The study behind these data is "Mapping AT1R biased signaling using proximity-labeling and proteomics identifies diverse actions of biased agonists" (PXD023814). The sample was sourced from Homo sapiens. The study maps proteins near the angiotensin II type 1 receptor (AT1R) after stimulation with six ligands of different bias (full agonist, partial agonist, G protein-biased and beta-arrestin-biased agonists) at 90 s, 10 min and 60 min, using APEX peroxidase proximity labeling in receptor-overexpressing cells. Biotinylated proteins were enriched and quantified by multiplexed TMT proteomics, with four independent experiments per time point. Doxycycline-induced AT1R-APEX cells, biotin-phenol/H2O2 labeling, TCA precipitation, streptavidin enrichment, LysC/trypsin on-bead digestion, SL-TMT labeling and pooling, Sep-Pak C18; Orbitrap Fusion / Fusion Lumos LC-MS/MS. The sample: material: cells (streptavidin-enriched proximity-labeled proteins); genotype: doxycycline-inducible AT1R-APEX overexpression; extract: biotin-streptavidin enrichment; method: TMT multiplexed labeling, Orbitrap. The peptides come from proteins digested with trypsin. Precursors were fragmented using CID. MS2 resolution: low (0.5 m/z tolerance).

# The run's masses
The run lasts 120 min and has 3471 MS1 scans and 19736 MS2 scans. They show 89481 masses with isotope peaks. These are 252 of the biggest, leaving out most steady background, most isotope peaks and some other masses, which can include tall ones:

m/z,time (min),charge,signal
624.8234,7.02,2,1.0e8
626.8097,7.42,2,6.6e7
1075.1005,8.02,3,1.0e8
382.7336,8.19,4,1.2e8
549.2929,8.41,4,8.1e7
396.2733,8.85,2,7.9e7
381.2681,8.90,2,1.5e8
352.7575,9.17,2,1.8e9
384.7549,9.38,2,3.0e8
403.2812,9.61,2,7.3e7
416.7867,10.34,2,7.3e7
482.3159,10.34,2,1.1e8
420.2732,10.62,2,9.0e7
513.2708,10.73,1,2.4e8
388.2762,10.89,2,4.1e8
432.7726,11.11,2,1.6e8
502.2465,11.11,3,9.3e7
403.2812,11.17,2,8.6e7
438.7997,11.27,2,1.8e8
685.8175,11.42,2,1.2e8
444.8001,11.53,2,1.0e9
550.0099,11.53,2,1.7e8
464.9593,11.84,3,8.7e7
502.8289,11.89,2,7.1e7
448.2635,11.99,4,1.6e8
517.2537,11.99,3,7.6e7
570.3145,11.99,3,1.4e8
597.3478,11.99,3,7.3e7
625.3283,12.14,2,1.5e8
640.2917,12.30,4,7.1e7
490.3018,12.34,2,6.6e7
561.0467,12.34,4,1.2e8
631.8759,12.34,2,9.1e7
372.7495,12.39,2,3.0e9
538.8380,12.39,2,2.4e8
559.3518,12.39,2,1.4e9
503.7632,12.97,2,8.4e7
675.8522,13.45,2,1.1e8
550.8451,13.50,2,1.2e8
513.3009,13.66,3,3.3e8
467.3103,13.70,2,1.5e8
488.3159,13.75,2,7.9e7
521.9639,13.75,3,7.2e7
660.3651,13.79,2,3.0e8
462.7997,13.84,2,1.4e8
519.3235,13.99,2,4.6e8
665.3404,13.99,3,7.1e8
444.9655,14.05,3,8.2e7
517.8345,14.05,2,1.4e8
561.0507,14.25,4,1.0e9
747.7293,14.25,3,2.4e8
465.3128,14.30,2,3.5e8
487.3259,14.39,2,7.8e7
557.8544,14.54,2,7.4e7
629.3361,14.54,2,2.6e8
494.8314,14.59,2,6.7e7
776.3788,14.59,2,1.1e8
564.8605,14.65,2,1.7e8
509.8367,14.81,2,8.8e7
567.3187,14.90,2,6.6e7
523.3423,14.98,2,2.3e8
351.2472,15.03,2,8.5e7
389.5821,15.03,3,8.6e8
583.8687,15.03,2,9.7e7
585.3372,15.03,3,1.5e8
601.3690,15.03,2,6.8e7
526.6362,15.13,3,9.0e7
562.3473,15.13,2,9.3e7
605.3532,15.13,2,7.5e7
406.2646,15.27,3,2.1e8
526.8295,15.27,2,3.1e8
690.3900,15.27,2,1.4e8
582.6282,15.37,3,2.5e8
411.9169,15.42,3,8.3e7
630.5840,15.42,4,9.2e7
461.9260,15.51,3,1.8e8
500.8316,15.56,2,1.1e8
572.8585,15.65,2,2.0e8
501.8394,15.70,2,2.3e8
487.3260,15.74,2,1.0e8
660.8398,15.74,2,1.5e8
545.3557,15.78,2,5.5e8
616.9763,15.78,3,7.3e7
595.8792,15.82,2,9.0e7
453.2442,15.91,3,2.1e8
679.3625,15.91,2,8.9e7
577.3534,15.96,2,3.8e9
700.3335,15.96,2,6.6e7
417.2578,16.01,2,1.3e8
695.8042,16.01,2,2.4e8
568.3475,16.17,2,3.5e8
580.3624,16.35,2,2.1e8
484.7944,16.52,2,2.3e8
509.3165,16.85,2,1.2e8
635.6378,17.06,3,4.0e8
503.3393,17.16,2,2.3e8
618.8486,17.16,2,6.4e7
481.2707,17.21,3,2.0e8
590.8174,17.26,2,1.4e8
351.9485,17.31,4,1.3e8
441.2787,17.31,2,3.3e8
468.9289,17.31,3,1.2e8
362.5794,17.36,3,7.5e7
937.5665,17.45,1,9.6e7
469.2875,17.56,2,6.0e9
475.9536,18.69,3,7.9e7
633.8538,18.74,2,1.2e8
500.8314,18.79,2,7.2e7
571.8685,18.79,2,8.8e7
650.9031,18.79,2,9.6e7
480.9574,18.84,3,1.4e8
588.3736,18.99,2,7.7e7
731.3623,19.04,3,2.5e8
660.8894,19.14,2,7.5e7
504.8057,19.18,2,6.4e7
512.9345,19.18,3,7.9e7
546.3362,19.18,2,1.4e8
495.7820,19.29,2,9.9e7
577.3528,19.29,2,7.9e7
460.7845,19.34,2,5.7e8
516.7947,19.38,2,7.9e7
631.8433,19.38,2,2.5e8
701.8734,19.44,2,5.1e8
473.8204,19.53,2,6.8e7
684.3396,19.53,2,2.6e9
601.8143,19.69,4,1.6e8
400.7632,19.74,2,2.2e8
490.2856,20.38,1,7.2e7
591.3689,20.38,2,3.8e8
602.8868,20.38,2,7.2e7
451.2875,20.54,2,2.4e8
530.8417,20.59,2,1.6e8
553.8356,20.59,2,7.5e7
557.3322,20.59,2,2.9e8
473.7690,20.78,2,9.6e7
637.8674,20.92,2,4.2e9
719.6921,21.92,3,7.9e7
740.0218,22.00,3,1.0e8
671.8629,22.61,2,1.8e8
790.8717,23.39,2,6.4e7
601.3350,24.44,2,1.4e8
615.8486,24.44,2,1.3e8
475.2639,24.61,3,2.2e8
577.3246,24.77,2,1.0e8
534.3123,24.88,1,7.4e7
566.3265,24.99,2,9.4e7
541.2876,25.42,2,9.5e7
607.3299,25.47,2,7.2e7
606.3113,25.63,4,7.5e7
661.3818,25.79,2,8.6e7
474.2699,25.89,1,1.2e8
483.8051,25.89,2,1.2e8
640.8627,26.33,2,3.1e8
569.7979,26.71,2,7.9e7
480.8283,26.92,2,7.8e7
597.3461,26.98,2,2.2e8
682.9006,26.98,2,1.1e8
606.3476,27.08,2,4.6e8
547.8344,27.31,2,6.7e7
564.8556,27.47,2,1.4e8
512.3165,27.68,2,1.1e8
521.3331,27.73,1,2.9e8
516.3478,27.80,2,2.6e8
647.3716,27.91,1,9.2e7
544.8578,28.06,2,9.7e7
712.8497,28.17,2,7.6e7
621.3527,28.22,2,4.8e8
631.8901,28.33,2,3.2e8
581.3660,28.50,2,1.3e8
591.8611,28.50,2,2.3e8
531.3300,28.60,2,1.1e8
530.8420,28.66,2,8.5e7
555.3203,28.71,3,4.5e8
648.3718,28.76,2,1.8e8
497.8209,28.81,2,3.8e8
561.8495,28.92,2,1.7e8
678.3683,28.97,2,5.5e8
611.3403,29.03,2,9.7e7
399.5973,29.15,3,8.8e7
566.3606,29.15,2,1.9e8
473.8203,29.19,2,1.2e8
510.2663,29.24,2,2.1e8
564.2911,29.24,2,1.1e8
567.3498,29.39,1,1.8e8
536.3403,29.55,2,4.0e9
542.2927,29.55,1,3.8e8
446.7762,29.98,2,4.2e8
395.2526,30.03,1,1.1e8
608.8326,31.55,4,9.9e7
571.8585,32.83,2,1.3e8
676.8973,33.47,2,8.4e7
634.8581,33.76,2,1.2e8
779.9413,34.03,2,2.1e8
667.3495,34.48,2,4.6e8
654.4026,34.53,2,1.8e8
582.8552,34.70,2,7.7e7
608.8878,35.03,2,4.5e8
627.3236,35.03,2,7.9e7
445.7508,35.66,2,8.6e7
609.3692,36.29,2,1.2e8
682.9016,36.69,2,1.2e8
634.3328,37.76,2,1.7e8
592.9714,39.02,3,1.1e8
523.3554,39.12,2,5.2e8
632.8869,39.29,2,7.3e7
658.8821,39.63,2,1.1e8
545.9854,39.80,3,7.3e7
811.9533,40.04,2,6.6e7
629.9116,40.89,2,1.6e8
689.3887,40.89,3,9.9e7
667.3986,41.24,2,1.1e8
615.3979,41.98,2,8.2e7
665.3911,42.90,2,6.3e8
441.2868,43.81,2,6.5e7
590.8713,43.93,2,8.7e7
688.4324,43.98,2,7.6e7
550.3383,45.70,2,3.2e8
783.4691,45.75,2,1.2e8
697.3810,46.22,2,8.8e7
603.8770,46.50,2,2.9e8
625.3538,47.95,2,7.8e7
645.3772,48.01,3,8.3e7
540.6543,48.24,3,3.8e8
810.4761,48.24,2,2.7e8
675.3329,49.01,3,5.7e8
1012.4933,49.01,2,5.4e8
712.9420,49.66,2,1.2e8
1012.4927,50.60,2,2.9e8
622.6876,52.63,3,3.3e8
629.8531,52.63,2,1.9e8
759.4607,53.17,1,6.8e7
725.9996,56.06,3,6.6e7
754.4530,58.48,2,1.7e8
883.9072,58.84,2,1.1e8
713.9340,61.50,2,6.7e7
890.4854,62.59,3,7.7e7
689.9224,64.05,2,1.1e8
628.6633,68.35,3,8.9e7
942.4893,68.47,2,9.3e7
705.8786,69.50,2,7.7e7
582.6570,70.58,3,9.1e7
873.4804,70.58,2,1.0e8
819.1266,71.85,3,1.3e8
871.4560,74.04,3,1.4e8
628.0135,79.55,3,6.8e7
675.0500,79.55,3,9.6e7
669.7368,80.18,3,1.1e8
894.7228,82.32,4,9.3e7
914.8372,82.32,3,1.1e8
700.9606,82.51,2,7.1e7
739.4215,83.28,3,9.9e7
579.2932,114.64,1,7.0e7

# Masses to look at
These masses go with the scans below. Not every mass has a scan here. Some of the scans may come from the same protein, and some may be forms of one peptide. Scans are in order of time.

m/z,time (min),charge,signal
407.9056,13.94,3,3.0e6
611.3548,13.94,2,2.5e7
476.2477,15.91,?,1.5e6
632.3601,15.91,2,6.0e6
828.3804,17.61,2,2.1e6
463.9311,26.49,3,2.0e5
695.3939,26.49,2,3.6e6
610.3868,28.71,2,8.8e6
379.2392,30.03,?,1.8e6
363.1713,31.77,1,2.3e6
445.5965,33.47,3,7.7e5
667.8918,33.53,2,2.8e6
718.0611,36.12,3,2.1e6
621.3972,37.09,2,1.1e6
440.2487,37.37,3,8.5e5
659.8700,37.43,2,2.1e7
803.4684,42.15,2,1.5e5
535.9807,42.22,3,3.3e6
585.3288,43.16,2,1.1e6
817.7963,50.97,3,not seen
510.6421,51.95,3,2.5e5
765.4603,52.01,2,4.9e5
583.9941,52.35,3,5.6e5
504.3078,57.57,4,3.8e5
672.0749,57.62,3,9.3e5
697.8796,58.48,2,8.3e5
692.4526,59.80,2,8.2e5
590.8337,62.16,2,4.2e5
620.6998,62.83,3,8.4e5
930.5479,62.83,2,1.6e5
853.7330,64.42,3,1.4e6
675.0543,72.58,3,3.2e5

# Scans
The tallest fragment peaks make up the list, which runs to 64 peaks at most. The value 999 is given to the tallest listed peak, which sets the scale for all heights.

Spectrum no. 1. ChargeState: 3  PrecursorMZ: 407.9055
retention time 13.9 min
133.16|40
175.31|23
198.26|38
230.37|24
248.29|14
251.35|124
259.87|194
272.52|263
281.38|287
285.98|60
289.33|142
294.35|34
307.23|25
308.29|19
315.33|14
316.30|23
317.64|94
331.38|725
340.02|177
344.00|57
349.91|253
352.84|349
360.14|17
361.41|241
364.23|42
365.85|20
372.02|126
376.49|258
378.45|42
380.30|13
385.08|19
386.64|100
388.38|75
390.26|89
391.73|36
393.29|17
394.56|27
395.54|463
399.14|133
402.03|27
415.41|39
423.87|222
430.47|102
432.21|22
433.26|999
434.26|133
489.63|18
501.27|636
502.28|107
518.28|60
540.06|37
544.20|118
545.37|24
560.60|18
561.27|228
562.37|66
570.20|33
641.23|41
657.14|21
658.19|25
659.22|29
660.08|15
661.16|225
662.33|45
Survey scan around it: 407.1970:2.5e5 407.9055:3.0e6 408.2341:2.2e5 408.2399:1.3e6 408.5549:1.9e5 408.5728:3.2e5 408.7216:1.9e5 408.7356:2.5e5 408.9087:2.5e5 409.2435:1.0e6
Possible sequences:
  [TMT6plex]-SLAC[Carbamidomethyl]QGK[TMT6plex]	0.99
Annotation: y3++ (281.38); b4++ (331.38); y4++ (361.41); y1 (376.49); b5++ (395.54); b6++ (423.87); y2 (433.26); y2 13C (434.26); b3 (501.27); b3 13C (502.28); y3 (561.27); y3 13C (562.37); b4 (661.16); b4 13C (662.33)

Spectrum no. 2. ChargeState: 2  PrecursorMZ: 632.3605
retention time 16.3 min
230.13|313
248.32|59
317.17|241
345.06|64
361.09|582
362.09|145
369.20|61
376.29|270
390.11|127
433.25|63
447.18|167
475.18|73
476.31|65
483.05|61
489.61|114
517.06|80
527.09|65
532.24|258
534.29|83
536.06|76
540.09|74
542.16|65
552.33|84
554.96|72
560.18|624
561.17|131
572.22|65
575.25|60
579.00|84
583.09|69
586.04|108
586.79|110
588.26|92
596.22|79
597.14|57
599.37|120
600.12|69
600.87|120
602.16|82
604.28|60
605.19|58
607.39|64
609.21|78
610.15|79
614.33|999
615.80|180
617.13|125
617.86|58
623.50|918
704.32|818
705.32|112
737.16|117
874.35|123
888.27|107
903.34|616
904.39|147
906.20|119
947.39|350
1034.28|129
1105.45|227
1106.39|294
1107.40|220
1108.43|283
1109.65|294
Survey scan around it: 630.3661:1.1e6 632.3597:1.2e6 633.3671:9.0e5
Possible sequences:
  [TMT6plex]-C[Carbamidomethyl]GLPSSGK[TMT6plex]	0.98
Annotation: y1 (376.29); b1 (390.11); y2 (433.25); b2 (447.18); a3 (532.24); b3-H2O (542.16); b3 (560.18); b3 13C (561.17); y4 (607.39); parent-H2O++ (623.50); y5 (704.32); y5 13C (705.32); y7 (874.35); b7 (888.27)

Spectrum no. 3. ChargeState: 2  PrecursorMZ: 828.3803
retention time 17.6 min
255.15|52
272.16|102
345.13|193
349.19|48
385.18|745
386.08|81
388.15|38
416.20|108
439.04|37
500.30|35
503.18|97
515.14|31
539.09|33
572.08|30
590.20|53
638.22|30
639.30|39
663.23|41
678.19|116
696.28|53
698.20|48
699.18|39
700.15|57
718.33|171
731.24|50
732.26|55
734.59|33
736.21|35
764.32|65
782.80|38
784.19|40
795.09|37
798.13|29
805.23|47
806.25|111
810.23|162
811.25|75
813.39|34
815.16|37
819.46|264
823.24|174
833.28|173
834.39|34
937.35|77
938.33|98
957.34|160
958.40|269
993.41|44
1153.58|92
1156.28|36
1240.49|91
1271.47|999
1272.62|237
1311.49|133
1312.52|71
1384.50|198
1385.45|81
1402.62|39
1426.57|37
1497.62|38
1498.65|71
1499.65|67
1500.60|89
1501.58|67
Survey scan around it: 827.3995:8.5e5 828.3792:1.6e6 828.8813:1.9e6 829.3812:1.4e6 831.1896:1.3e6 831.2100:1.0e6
Possible sequences:
  [TMT6plex]-DASSQDC[Carbamidomethyl]YDIPR	0.99
Annotation: y2-NH3 (255.15); y2 (272.16); b1 (345.13); y3 (385.18); y3 13C (386.08); a2 (388.15); b2 (416.20); y4 (500.30); b3 (503.18); b4-H2O (572.08); b4 (590.20); y5 (663.23); b5-H2O (700.15); b5 (718.33); y6-NH3 (806.25); parent-H2O++ (819.46); y6 (823.24); b6 (833.28); b6 13C (834.39); y7 (938.33); b7 (993.41); y9 (1153.58); b8 (1156.28); y10 (1240.49); b9 (1271.47); b9 13C (1272.62); y11 (1311.49); y11 13C (1312.52); b10 (1384.50); b10 13C (1385.45)

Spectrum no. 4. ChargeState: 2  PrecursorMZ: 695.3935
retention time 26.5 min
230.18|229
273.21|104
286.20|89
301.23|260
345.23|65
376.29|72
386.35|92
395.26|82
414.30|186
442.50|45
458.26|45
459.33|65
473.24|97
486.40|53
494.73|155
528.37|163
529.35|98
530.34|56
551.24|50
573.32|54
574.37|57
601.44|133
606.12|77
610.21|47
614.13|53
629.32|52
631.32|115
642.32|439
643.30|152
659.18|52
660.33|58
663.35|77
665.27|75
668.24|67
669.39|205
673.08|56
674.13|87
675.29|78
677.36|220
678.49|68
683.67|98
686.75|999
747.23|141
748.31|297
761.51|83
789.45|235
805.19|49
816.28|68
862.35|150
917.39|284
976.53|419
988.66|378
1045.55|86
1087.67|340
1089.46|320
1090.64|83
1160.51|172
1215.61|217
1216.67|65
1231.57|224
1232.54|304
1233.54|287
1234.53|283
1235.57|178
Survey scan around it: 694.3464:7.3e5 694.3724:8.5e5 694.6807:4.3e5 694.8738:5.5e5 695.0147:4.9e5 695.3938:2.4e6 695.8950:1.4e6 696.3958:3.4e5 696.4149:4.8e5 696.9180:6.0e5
Possible sequences:
  [TMT6plex]-ALNNFQAVQR	0.99
Annotation: a1 (273.21); y2-NH3 (286.20); b1 (301.23); a2 (386.35); b2 (414.30); y4 (473.24); b3 (528.37); y5 (601.44); b4 (642.32); b4 13C (643.30); parent-H2O++ (686.75); y6 (748.31); b5 (789.45); y7 (862.35); b6 (917.39); y8 (976.53); b7 (988.66); b8 (1087.67); y9 (1089.46); y9 13C (1090.64); b9 (1215.61); b9 13C (1216.67)

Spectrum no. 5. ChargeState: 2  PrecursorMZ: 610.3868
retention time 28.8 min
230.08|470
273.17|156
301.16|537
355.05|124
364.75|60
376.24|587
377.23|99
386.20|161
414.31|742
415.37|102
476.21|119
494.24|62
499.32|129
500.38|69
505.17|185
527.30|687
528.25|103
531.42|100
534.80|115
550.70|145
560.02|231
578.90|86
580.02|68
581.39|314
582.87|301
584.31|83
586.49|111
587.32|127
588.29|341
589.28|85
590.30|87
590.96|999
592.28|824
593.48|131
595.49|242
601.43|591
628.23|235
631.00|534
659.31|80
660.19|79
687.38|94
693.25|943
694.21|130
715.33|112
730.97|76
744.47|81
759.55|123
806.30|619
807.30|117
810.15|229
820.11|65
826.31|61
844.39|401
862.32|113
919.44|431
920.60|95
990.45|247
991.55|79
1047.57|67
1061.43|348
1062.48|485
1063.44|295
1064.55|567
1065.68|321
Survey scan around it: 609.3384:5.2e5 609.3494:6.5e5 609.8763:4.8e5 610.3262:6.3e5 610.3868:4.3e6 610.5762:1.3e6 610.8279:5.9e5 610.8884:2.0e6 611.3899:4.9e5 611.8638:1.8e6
Possible sequences:
  [TMT6plex]-ALLTSEK[TMT6plex]	0.99
Annotation: a1 (273.17); b1 (301.16); y1 (376.24); y1 13C (377.23); a2 (386.20); b2 (414.31); b2 13C (415.37); a3 (499.32); y2 (505.17); b3 (527.30); b3 13C (528.25); y3 (592.28); parent-H2O++ (601.43); b4 (628.23); a5 (687.38); y4 (693.25); y4 13C (694.21); b5 (715.33); y5 (806.30); y5 13C (807.30); b6-H2O (826.31); b6 (844.39); y6 (919.44); y6 13C (920.60)

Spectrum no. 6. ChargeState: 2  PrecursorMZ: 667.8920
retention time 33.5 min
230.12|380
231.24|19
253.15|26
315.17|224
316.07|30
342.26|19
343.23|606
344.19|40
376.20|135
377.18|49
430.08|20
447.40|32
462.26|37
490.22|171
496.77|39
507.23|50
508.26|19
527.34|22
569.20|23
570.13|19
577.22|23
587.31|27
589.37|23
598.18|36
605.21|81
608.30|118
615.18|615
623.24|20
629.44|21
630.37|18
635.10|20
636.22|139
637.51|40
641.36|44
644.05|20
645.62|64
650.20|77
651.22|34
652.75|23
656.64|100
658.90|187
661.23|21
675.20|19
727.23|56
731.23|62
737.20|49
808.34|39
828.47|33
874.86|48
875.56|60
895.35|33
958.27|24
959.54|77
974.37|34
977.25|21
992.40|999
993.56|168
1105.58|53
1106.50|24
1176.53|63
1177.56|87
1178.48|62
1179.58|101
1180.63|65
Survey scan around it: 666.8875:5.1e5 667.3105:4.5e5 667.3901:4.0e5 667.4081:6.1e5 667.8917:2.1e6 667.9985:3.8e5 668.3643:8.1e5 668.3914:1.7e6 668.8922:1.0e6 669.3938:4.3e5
Possible sequences:
  [TMT6plex]-LPSAETMK[TMT6plex]	0.99
Annotation: a1 (315.17); b1 (343.23); y1 (376.20); y1 13C (377.18); y2-NH3 (490.22); y7++ (496.77); y2 (507.23); y2 13C (508.26); b3 (527.34); b4 (598.18); y3 (608.30); parent-H2O++ (658.90); b5 (727.23); y4 (737.20); y5 (808.34); b6 (828.47); y6 (895.35); b7 (959.54); y7-H2O (974.37); y7 (992.40); y7 13C (993.56)

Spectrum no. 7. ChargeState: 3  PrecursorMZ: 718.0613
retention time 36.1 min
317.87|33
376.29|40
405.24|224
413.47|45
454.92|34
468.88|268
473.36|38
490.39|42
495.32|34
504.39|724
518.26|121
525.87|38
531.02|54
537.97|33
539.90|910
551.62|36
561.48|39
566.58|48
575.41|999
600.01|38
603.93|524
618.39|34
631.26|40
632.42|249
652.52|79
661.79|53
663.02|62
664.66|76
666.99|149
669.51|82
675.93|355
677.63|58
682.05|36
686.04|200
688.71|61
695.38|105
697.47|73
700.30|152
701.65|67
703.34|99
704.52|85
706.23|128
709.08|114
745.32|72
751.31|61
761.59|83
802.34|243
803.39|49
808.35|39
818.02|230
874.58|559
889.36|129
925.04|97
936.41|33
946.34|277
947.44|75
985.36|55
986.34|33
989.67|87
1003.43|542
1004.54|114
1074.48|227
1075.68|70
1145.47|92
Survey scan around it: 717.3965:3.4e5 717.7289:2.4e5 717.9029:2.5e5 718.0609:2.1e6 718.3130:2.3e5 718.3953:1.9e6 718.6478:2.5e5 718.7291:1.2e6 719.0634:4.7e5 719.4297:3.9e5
Possible sequences:
  [TMT6plex]-AHLTVGQAAAGGSGNLLTER	0.99
Annotation: b5++ (376.29); y3 or b6++ (405.24); b7++ (468.88); b8++ (504.39); y4 (518.26); b9++ (539.90); b10++ (575.41); b11++ (603.93); y5 (631.26); b12++ (632.42); b13-H2O++ (666.99); b13++ (675.93); b14-H2O++ (695.38); y6 (745.32); b15++ (761.59); y7 (802.34); y7 13C (803.39); b6 (808.35); b16++ (818.02); b17++ (874.58); y8 (889.36); b18++ (925.04); b7 (936.41); y9 (946.34); y9 13C (947.44); b19++ (989.67); y10 (1003.43); y10 13C (1004.54); y11 (1074.48); y12 (1145.47)

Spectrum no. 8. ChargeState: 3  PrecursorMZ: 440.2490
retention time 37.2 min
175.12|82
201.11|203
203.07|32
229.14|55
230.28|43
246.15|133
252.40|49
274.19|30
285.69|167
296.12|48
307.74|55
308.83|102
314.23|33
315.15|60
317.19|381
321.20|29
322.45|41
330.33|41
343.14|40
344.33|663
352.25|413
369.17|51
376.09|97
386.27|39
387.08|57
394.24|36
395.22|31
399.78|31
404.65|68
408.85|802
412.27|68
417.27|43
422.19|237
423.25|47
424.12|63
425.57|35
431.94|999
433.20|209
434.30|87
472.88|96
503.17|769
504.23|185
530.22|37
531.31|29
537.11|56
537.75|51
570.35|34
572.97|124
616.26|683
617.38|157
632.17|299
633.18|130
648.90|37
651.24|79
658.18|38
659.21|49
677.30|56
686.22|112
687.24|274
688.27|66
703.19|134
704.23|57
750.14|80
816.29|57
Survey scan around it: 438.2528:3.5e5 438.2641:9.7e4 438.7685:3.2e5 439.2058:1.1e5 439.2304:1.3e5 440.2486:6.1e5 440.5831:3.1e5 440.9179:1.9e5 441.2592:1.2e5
Possible sequences:
  [TMT6plex]-TTAIAEAWAR	0.99
Annotation: y1 (175.12); y2 (246.15); b5++ (344.33); y6++ (352.25); b6++ or y7++ (408.85); y3 or b2 (431.94); y4 or b3 (503.17); b9++ (572.97); b4 (616.26); b4 13C (617.38); y5 (632.17); y5 13C (633.18); y6-NH3 (686.22); b5 (687.24); b5 13C (688.27); y6 (703.19); y6 13C (704.23)

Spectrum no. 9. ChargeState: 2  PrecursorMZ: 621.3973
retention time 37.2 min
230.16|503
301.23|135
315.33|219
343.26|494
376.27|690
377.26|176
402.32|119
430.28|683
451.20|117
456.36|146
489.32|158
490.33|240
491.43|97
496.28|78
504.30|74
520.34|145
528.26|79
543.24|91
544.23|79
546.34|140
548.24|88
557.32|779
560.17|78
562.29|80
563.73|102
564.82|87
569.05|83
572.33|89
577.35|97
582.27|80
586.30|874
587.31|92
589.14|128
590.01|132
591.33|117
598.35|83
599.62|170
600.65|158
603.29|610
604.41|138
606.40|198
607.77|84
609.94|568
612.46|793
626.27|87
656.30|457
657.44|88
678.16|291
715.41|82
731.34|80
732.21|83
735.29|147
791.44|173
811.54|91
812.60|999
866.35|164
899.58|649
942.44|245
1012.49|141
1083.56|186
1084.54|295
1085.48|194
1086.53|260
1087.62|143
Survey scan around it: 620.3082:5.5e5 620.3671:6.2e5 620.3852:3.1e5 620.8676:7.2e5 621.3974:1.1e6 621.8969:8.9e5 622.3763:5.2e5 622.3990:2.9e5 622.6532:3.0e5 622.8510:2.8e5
Possible sequences:
  [TMT6plex]-LSPEPLK[TMT6plex]	0.99
Annotation: a1 (315.33); b1 (343.26); y1 (376.27); y1 13C (377.26); a2 (402.32); b2 (430.28); y2 (489.32); y3 (586.30); y3 13C (587.31); parent-H2O++ (612.46); b4 (656.30); b4 13C (657.44); y4 (715.41); b5-H2O (735.29); y5 (812.60); b6 (866.35); y6 (899.58)

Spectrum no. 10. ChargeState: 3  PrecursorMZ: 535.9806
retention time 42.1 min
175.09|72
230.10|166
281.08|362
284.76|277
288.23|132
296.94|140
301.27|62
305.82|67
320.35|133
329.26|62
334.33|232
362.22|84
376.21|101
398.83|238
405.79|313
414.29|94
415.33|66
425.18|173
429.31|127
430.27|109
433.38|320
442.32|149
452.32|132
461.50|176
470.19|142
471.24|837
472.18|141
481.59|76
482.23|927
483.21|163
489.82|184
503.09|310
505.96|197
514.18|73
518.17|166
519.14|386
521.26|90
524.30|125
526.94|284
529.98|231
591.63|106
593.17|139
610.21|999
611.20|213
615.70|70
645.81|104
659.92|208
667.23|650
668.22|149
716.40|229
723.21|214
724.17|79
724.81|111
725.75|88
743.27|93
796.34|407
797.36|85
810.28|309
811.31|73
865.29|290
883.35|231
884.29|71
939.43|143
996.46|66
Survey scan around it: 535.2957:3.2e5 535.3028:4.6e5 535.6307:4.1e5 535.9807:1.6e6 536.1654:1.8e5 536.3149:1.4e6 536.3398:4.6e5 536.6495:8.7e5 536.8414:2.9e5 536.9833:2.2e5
Possible sequences:
  [TMT6plex]-ALGPVESLQGHLR	0.99
Annotation: y1 (175.09); y2 (288.23); b1 (301.27); y5++ (305.82); y6++ (362.22); b6++ (398.83); y7++ (405.79); b2 (414.29); y3 (425.18); b7-H2O++ (433.38); b7++ (442.32); y8++ (470.19); b3 (471.24); b3 13C (472.18); y4 (482.23); y4 13C (483.21); b8-H2O++ (489.82); parent-H2O+++ (529.98); y5-NH3 (593.17); y5 (610.21); y5 13C (611.20); b11++ (659.92); b5 (667.23); b5 13C (668.22); b12++ (716.40); y6 (723.21); y6 13C (724.17); b6 (796.34); b6 13C (797.36); y7 (810.28); y7 13C (811.31); b7 (883.35); b7 13C (884.29); y8 (939.43); b8 (996.46)

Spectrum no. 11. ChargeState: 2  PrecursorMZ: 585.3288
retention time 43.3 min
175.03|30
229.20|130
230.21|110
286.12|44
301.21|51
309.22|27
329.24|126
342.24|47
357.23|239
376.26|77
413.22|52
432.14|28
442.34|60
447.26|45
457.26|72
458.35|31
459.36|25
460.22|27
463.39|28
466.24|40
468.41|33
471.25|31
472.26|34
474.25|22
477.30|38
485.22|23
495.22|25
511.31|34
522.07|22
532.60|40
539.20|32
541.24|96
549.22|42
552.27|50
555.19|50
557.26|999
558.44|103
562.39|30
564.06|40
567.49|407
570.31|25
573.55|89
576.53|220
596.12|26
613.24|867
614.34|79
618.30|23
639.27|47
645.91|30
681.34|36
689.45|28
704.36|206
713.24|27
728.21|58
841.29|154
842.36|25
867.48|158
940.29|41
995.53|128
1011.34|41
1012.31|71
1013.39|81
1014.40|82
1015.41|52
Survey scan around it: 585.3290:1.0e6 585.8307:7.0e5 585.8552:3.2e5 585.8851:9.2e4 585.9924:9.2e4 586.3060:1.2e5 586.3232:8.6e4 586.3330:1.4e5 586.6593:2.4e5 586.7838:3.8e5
Possible sequences:
  [TMT6plex]-VLDFYQR	0.99
Annotation: y1 (175.03); y2-NH3 (286.12); a1 (301.21); b1 (329.24); b2 (442.34); y3 (466.24); b3-H2O (539.20); b3 (557.26); b3 13C (558.44); parent-H2O++ (576.53); y4 (613.24); y4 13C (614.34); b4 (704.36); y5 (728.21); y6 (841.29); y6 13C (842.36); b5 (867.48); b6 (995.53)

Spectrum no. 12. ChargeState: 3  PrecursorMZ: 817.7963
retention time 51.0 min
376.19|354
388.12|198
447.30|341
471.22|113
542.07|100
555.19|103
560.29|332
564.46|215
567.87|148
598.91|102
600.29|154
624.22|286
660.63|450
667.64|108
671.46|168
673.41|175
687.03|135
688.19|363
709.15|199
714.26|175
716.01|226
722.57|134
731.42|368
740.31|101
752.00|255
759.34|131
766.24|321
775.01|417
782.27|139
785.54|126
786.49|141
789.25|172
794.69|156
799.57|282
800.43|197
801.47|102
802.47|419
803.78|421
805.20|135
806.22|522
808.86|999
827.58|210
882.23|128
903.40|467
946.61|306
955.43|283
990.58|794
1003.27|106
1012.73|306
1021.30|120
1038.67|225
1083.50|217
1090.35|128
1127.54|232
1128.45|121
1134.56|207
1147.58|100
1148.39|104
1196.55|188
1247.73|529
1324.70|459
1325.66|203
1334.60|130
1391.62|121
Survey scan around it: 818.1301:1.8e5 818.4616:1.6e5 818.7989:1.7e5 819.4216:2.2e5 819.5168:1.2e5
Possible sequences:
  [TMT6plex]-LQENLQQLQHSTNQLAK[TMT6plex]	0.99
Annotation: y1 (376.19); y2 (447.30); b2 (471.22); y3 (560.29); y8++ (564.46); b8++ (598.91); b3 (600.29); y4 (688.19); b4 (714.26); b10++ (731.42); b11++ (775.01); y5 (802.47); y6 (903.40); b14++ (946.61); b6 (955.43); y7 (990.58); b15++ (1003.27); b16++ (1038.67); b7 (1083.50); y8 (1127.54); y8 13C (1128.45); b8 (1196.55); b9 (1324.70); b9 13C (1325.66)

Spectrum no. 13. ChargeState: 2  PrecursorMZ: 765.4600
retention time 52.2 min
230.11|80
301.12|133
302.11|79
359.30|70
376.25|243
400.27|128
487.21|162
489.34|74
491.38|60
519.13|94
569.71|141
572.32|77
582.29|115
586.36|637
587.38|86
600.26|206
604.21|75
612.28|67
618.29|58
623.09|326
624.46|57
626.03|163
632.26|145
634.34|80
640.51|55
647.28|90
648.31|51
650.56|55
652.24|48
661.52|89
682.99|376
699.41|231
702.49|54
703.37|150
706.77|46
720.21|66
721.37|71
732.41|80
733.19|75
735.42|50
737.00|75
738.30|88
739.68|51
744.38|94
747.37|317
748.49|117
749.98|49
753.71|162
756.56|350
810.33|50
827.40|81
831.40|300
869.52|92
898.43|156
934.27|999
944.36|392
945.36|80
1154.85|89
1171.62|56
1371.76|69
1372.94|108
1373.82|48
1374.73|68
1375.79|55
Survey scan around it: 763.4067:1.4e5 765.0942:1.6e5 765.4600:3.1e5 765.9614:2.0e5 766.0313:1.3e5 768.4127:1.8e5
Possible sequences:
  [TMT6plex]-EC[Carbamidomethyl]IAQLPLK[TMT6plex]	0.99
Annotation: y1 (376.25); y2 (489.34); b2 (519.13); y3 (586.36); y3 13C (587.38); a3 (604.21); b3 (632.26); y4 (699.41); b4 (703.37); parent-H2O++ (756.56); y5 (827.40); b5 (831.40); y6 (898.43); b6 (944.36); b6 13C (945.36); y8 (1171.62)

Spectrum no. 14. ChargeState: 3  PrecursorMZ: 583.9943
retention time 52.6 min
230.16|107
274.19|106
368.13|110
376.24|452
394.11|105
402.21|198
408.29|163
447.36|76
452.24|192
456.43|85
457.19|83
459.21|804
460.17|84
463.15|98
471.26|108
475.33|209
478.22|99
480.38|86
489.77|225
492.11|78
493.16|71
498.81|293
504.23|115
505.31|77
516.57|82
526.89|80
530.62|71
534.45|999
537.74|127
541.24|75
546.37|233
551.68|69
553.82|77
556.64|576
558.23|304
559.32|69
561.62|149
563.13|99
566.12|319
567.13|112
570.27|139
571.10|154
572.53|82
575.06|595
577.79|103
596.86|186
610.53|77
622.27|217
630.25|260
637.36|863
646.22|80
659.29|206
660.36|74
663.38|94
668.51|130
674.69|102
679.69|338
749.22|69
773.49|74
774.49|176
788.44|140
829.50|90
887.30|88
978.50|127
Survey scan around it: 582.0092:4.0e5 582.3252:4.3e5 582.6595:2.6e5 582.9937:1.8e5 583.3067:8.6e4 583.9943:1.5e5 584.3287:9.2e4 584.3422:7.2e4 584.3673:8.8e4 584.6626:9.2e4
Possible sequences:
  [TMT6plex]-ENYLTAGLTVGQVR	0.99
Annotation: y4++ (230.16); y2 (274.19); y3 (402.21); y4 (459.21); y4 13C (460.17); b7++ (489.77); y5-NH3 (541.24); b8++ (546.37); y5 (558.23); y5 13C (559.32); b9++ (596.86); b10-H2O++ (637.36); b10++ (646.22); y6 (659.29); y6 13C (660.36); b11++ (674.69); b4 (749.22); b13++ (788.44); y8 (829.50); b7 (978.50)

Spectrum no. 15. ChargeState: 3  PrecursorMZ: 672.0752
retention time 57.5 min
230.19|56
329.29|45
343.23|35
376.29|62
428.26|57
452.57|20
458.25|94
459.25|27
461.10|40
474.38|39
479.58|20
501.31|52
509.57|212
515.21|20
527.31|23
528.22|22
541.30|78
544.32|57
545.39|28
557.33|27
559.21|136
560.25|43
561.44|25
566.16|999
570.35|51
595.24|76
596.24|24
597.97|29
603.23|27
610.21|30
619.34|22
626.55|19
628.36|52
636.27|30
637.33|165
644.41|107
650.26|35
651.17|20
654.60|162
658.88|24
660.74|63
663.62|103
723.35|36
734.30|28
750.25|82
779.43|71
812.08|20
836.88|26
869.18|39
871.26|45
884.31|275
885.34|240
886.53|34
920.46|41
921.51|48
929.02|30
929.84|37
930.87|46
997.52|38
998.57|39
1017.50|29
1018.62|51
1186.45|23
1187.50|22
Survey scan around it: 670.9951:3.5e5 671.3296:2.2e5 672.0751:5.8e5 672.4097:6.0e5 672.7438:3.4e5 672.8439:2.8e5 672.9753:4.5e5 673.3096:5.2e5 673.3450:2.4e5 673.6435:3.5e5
Possible sequences:
  [TMT6plex]-LDTIPDIPPPRPPK[TMT6plex]	0.99
Annotation: b1 (343.23); y1 (376.29); b2 (458.25); b2 13C (459.25); y7++ (509.57); b3-H2O (541.30); b3 (559.21); b3 13C (560.25); y8++ (566.16); y3 (570.35); a4 (644.41); b6 (884.31); b7 (997.52)

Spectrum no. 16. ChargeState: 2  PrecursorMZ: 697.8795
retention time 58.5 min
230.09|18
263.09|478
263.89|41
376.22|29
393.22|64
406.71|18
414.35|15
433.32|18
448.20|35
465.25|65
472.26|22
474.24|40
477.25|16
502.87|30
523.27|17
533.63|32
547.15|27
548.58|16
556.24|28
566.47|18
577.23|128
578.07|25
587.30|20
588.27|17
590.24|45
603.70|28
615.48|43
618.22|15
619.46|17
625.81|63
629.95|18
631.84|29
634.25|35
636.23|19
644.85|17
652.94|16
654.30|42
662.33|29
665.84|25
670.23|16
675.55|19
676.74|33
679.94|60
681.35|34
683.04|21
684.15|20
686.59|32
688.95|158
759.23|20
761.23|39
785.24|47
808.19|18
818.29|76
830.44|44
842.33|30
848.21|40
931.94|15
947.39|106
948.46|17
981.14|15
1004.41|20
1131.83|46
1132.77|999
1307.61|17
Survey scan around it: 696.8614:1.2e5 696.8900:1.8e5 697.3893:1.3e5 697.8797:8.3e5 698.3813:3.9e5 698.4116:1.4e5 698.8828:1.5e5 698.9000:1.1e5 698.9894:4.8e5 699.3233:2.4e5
Possible sequences:
  [TMT6plex]-ALYPSSVGQPF	0.99
Annotation: y2 (263.09); y4 (448.20); y5 (547.15); b3 (577.23); b3 13C (578.07); y6 (634.25); parent-H2O++ (688.95); b5 (761.23); y8 (818.29); b6-H2O (830.44); b6 (848.21); b7 (947.39); b7 13C (948.46); b9 (1132.77)

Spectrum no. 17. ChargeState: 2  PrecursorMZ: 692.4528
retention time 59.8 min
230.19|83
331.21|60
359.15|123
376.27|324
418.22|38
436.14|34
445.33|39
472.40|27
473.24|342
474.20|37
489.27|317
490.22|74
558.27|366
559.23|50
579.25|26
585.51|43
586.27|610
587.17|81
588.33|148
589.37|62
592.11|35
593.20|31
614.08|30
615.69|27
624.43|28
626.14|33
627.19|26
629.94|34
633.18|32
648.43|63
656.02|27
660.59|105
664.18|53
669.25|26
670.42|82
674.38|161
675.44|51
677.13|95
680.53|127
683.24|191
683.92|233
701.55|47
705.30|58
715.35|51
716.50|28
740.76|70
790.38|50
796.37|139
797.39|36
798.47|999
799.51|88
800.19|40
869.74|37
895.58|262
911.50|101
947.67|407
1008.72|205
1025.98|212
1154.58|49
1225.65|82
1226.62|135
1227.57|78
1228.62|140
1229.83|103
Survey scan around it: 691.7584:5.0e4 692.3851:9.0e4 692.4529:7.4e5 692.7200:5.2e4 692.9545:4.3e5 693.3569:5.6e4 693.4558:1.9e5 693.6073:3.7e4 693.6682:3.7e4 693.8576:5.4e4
Possible sequences:
  [TMT6plex]-ENLPLVLK[TMT6plex]	0.99
Annotation: a1 (331.21); b1 (359.15); y1 (376.27); a2 (445.33); y2-NH3 (472.40); b2 (473.24); b2 13C (474.20); y2 (489.27); y2 13C (490.22); a3 (558.27); b3 (586.27); b3 13C (587.17); y3 (588.33); y3 13C (589.37); y4 (701.55); b5 (796.37); b5 13C (797.39); y5 (798.47); y5 13C (799.51); b6 (895.58); y6 (911.50); b7 or y7-NH3 (1008.72)

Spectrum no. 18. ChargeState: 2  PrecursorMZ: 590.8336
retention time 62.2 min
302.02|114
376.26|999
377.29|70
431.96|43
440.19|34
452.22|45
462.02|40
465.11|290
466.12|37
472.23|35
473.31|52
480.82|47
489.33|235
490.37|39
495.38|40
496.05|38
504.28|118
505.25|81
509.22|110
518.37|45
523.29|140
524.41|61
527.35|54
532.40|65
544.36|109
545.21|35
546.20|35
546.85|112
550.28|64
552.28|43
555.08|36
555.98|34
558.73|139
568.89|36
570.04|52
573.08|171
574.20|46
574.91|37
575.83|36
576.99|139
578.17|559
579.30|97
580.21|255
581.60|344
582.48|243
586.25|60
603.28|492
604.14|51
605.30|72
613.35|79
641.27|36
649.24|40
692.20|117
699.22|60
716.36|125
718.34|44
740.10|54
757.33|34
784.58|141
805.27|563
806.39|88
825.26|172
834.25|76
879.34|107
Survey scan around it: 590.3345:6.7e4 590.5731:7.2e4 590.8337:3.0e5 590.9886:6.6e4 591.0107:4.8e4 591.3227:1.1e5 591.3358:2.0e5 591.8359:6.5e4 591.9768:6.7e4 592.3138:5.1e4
Possible sequences:
  [Acetyl]-MQYLNIK[TMT6plex]	0.99
Annotation: b2 (302.02); y1 (376.26); y1 13C (377.29); b3 (465.11); b3 13C (466.12); y2-NH3 (472.23); y2 (489.33); y2 13C (490.37); y6++ (504.28); b4 (578.17); b4 13C (579.30); parent-H2O++ (581.60); y3-NH3 (586.25); y3 (603.28); y3 13C (604.14); b5 (692.20); y4 (716.36); b6 (805.27); b6 13C (806.39); y5 (879.34)

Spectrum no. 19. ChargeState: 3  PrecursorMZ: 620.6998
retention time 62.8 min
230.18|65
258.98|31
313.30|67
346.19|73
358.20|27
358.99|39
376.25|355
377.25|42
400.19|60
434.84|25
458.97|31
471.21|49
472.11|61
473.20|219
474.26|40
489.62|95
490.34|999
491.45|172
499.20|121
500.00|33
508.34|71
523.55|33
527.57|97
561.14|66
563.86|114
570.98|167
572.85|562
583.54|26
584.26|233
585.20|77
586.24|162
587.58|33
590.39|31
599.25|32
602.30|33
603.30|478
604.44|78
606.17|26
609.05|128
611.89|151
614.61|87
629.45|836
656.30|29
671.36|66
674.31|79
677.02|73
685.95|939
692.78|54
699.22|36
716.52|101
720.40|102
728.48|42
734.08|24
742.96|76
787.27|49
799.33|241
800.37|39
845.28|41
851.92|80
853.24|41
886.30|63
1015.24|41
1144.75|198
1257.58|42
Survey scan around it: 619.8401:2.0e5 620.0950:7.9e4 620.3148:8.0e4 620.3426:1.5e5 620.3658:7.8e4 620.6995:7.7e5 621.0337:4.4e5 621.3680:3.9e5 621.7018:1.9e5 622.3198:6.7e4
Possible sequences:
  [TMT6plex]-QLLSGASEELLNK[TMT6plex]	0.99
Annotation: y1 (376.25); y1 13C (377.25); b6++ (400.19); b2 (471.21); y2-NH3 (473.20); y2-NH3 13C (474.26); y2 (490.34); y2 13C (491.45); b8-H2O++ (499.20); b8++ (508.34); b9-H2O++ (563.86); b9++ (572.85); b3 (584.26); b3 13C (585.20); y3-NH3 or y9-H2O++ (586.24); y3 (603.30); y3 13C (604.44); parent-H2O+++ (614.61); b10++ (629.45); b4 (671.36); b11++ (685.95); y4 (716.52); b5 (728.48); b6 (799.33); b6 13C (800.37); b9 (1144.75); b10 (1257.58)

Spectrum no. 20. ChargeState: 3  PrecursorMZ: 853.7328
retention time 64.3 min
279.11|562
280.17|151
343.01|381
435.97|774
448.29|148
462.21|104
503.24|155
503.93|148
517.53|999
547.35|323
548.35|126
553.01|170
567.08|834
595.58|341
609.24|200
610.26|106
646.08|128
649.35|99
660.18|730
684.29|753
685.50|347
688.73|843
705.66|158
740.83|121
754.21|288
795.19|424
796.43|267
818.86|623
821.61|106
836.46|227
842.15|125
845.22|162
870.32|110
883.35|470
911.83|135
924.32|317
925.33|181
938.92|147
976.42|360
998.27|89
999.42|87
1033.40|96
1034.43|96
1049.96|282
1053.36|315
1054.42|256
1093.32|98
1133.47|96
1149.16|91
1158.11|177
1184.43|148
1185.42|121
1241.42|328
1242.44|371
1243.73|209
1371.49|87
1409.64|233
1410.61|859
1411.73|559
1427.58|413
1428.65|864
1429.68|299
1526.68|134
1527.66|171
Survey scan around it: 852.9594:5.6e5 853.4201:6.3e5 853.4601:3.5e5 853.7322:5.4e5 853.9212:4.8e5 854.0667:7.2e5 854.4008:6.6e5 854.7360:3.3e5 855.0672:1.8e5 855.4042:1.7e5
Possible sequences:
  [TMT6plex]-AFVHWYVGEGMEEGEFSEAR	0.99
Annotation: b5++ (435.97); b2 (448.29); y4 (462.21); b6++ (517.53); b3 (547.35); b3 13C (548.35); b7++ (567.08); b8++ (595.58); y5 (609.24); y5 13C (610.26); b4 (684.29); b10++ (688.73); y13-NH3++ or y13-H2O++ (705.66); y7 (795.19); b12++ (818.86); y15-H2O++ (836.46); y15++ (845.22); b5 (870.32); b13++ (883.35); b14++ (911.83); y8 (924.32); y8 13C (925.33); b15++ (976.42); b6 (1033.40); b16++ (1049.96); y9 (1053.36); y9 13C (1054.42); b17++ (1093.32); y10 (1184.43); y10 13C (1185.42); y11 (1241.42); y13 (1427.58); y14 (1526.68)

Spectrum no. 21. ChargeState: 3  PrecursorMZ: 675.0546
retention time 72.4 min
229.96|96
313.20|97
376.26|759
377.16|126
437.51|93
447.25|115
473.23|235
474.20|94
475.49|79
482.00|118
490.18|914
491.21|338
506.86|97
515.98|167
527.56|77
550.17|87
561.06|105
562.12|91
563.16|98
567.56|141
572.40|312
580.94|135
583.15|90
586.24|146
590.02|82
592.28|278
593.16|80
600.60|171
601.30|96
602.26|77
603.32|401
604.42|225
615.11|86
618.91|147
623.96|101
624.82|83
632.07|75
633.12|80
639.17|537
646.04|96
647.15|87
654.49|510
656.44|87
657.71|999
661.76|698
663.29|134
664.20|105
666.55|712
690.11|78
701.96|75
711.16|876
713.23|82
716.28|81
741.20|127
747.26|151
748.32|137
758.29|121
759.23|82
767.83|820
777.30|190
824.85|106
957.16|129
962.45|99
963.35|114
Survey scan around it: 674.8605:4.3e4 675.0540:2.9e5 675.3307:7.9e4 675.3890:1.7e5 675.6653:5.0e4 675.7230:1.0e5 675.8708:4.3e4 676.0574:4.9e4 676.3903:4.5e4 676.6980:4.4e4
Relative to scan 19, this peptide measures about 163.06 Da heavier. Recurring here: that scan's y1, y2, y3 and y4. Moved by the same mass, divided by the ion's charge: that scan's b3 to 747.26 (b4 here), b6 to 962.45 (b7 here), b6++ to 482.00 (b7++ here), b8++ to 590.02 (b9++ here), b9++ to 654.49 (b10++ here).
Possible sequences:
  [TMT6plex]-YQLLSGASEELLNK[TMT6plex]	0.90
Annotation: y1 (376.26); y1 13C (377.16); b7++ (482.00); y2 (490.18); y2 13C (491.21); y3-NH3 or y9-H2O++ (586.24); b9++ (590.02); y3 (603.32); y10++ (639.17); b10++ (654.49); b11-H2O++ (701.96); b11++ (711.16); y4 (716.28); b4 (747.26); b12++ (767.83); b7 (962.45)

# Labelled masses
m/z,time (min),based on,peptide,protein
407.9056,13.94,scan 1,[TMT6plex]-SLAC[Carbamidomethyl]QGK[TMT6plex],ALDOA
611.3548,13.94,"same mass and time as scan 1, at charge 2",[TMT6plex]-SLAC[Carbamidomethyl]QGK[TMT6plex],ALDOA
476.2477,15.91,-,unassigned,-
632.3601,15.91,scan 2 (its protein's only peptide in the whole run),[TMT6plex]-C[Carbamidomethyl]GLPSSGK[TMT6plex],KIF1B (or a close relative) (rests on one peptide)
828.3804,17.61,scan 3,[TMT6plex]-DASSQDC[Carbamidomethyl]YDIPR,GAB1
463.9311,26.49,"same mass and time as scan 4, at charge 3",[TMT6plex]-ALNNFQAVQR,STX12
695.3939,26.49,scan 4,[TMT6plex]-ALNNFQAVQR,STX12
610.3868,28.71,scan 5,[TMT6plex]-ALLTSEK[TMT6plex],GSTO1
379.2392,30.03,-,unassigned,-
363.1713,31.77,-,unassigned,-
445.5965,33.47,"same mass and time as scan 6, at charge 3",[TMT6plex]-LPSAETMK[TMT6plex],TMEM94
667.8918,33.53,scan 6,[TMT6plex]-LPSAETMK[TMT6plex],TMEM94
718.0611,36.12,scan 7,[TMT6plex]-AHLTVGQAAAGGSGNLLTER,PKP2
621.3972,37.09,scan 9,[TMT6plex]-LSPEPLK[TMT6plex],CARMIL1
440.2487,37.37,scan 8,[TMT6plex]-TTAIAEAWAR,TUBA1B (or a close relative)
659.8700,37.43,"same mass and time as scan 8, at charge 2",[TMT6plex]-TTAIAEAWAR,TUBA1B (or a close relative)
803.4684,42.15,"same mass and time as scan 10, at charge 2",[TMT6plex]-ALGPVESLQGHLR,LLGL1
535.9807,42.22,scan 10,[TMT6plex]-ALGPVESLQGHLR,LLGL1
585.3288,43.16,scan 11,[TMT6plex]-VLDFYQR,TMEM94
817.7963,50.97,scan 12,[TMT6plex]-LQENLQQLQHSTNQLAK[TMT6plex],STX12
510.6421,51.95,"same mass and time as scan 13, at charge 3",[TMT6plex]-EC[Carbamidomethyl]IAQLPLK[TMT6plex],ABCC5
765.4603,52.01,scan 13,[TMT6plex]-EC[Carbamidomethyl]IAQLPLK[TMT6plex],ABCC5
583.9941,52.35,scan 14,[TMT6plex]-ENYLTAGLTVGQVR,PKP2
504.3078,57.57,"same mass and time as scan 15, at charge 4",[TMT6plex]-LDTIPDIPPPRPPK[TMT6plex],GAB1
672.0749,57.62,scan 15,[TMT6plex]-LDTIPDIPPPRPPK[TMT6plex],GAB1
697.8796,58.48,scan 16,[TMT6plex]-ALYPSSVGQPF,MYO1B
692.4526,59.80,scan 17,[TMT6plex]-ENLPLVLK[TMT6plex],ABCC5
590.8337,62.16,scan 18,[Acetyl]-MQYLNIK[TMT6plex],JAK1
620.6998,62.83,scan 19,[TMT6plex]-QLLSGASEELLNK[TMT6plex],MYO1B
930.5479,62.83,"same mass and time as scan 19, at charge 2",[TMT6plex]-QLLSGASEELLNK[TMT6plex],MYO1B
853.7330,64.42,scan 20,[TMT6plex]-AFVHWYVGEGMEEGEFSEAR,TUBA1B (or a close relative)
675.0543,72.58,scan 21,[TMT6plex]-YQLLSGASEELLNK[TMT6plex],MYO1B

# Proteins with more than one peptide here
- Scans 3 and 15: 2 peptides of GRB2-associated-binding protein 1 (GAB1, Q13480). These scans cover residues 334-347 and 399-410 of its 694 residues.
- Scans 4 and 12: 2 peptides of Syntaxin-12 (STX12, Q86Y82). These scans cover residues 59-75 and 113-122 of its 276 residues.
- Scans 6 and 11: 2 peptides of Transmembrane protein 94 (TMEM94, Q12767). These scans cover residues 658-665 and 733-739 of its 1356 residues.
- Scans 7 and 14: 2 peptides of Plakophilin-2 (PKP2, Q99959). These scans cover residues 259-272 and 317-336 of its 881 residues.
- Scans 8 and 20: 2 peptides of Tubulin alpha-1B chain (TUBA1B, P68363). These scans cover residues 381-390 and 403-422 of its 451 residues. Each could also come from a close relative.
- Scans 13 and 17: 2 peptides of ATP-binding cassette sub-family C member 5 (ABCC5, O15440). These scans cover residues 1204-1211 and 1310-1318 of its 1437 residues.
- Scans 16, 19 and 21: 3 peptides of Unconventional myosin-Ib (MYO1B, O43795). These scans cover residues 209-222 and 953-963 of its 1136 residues.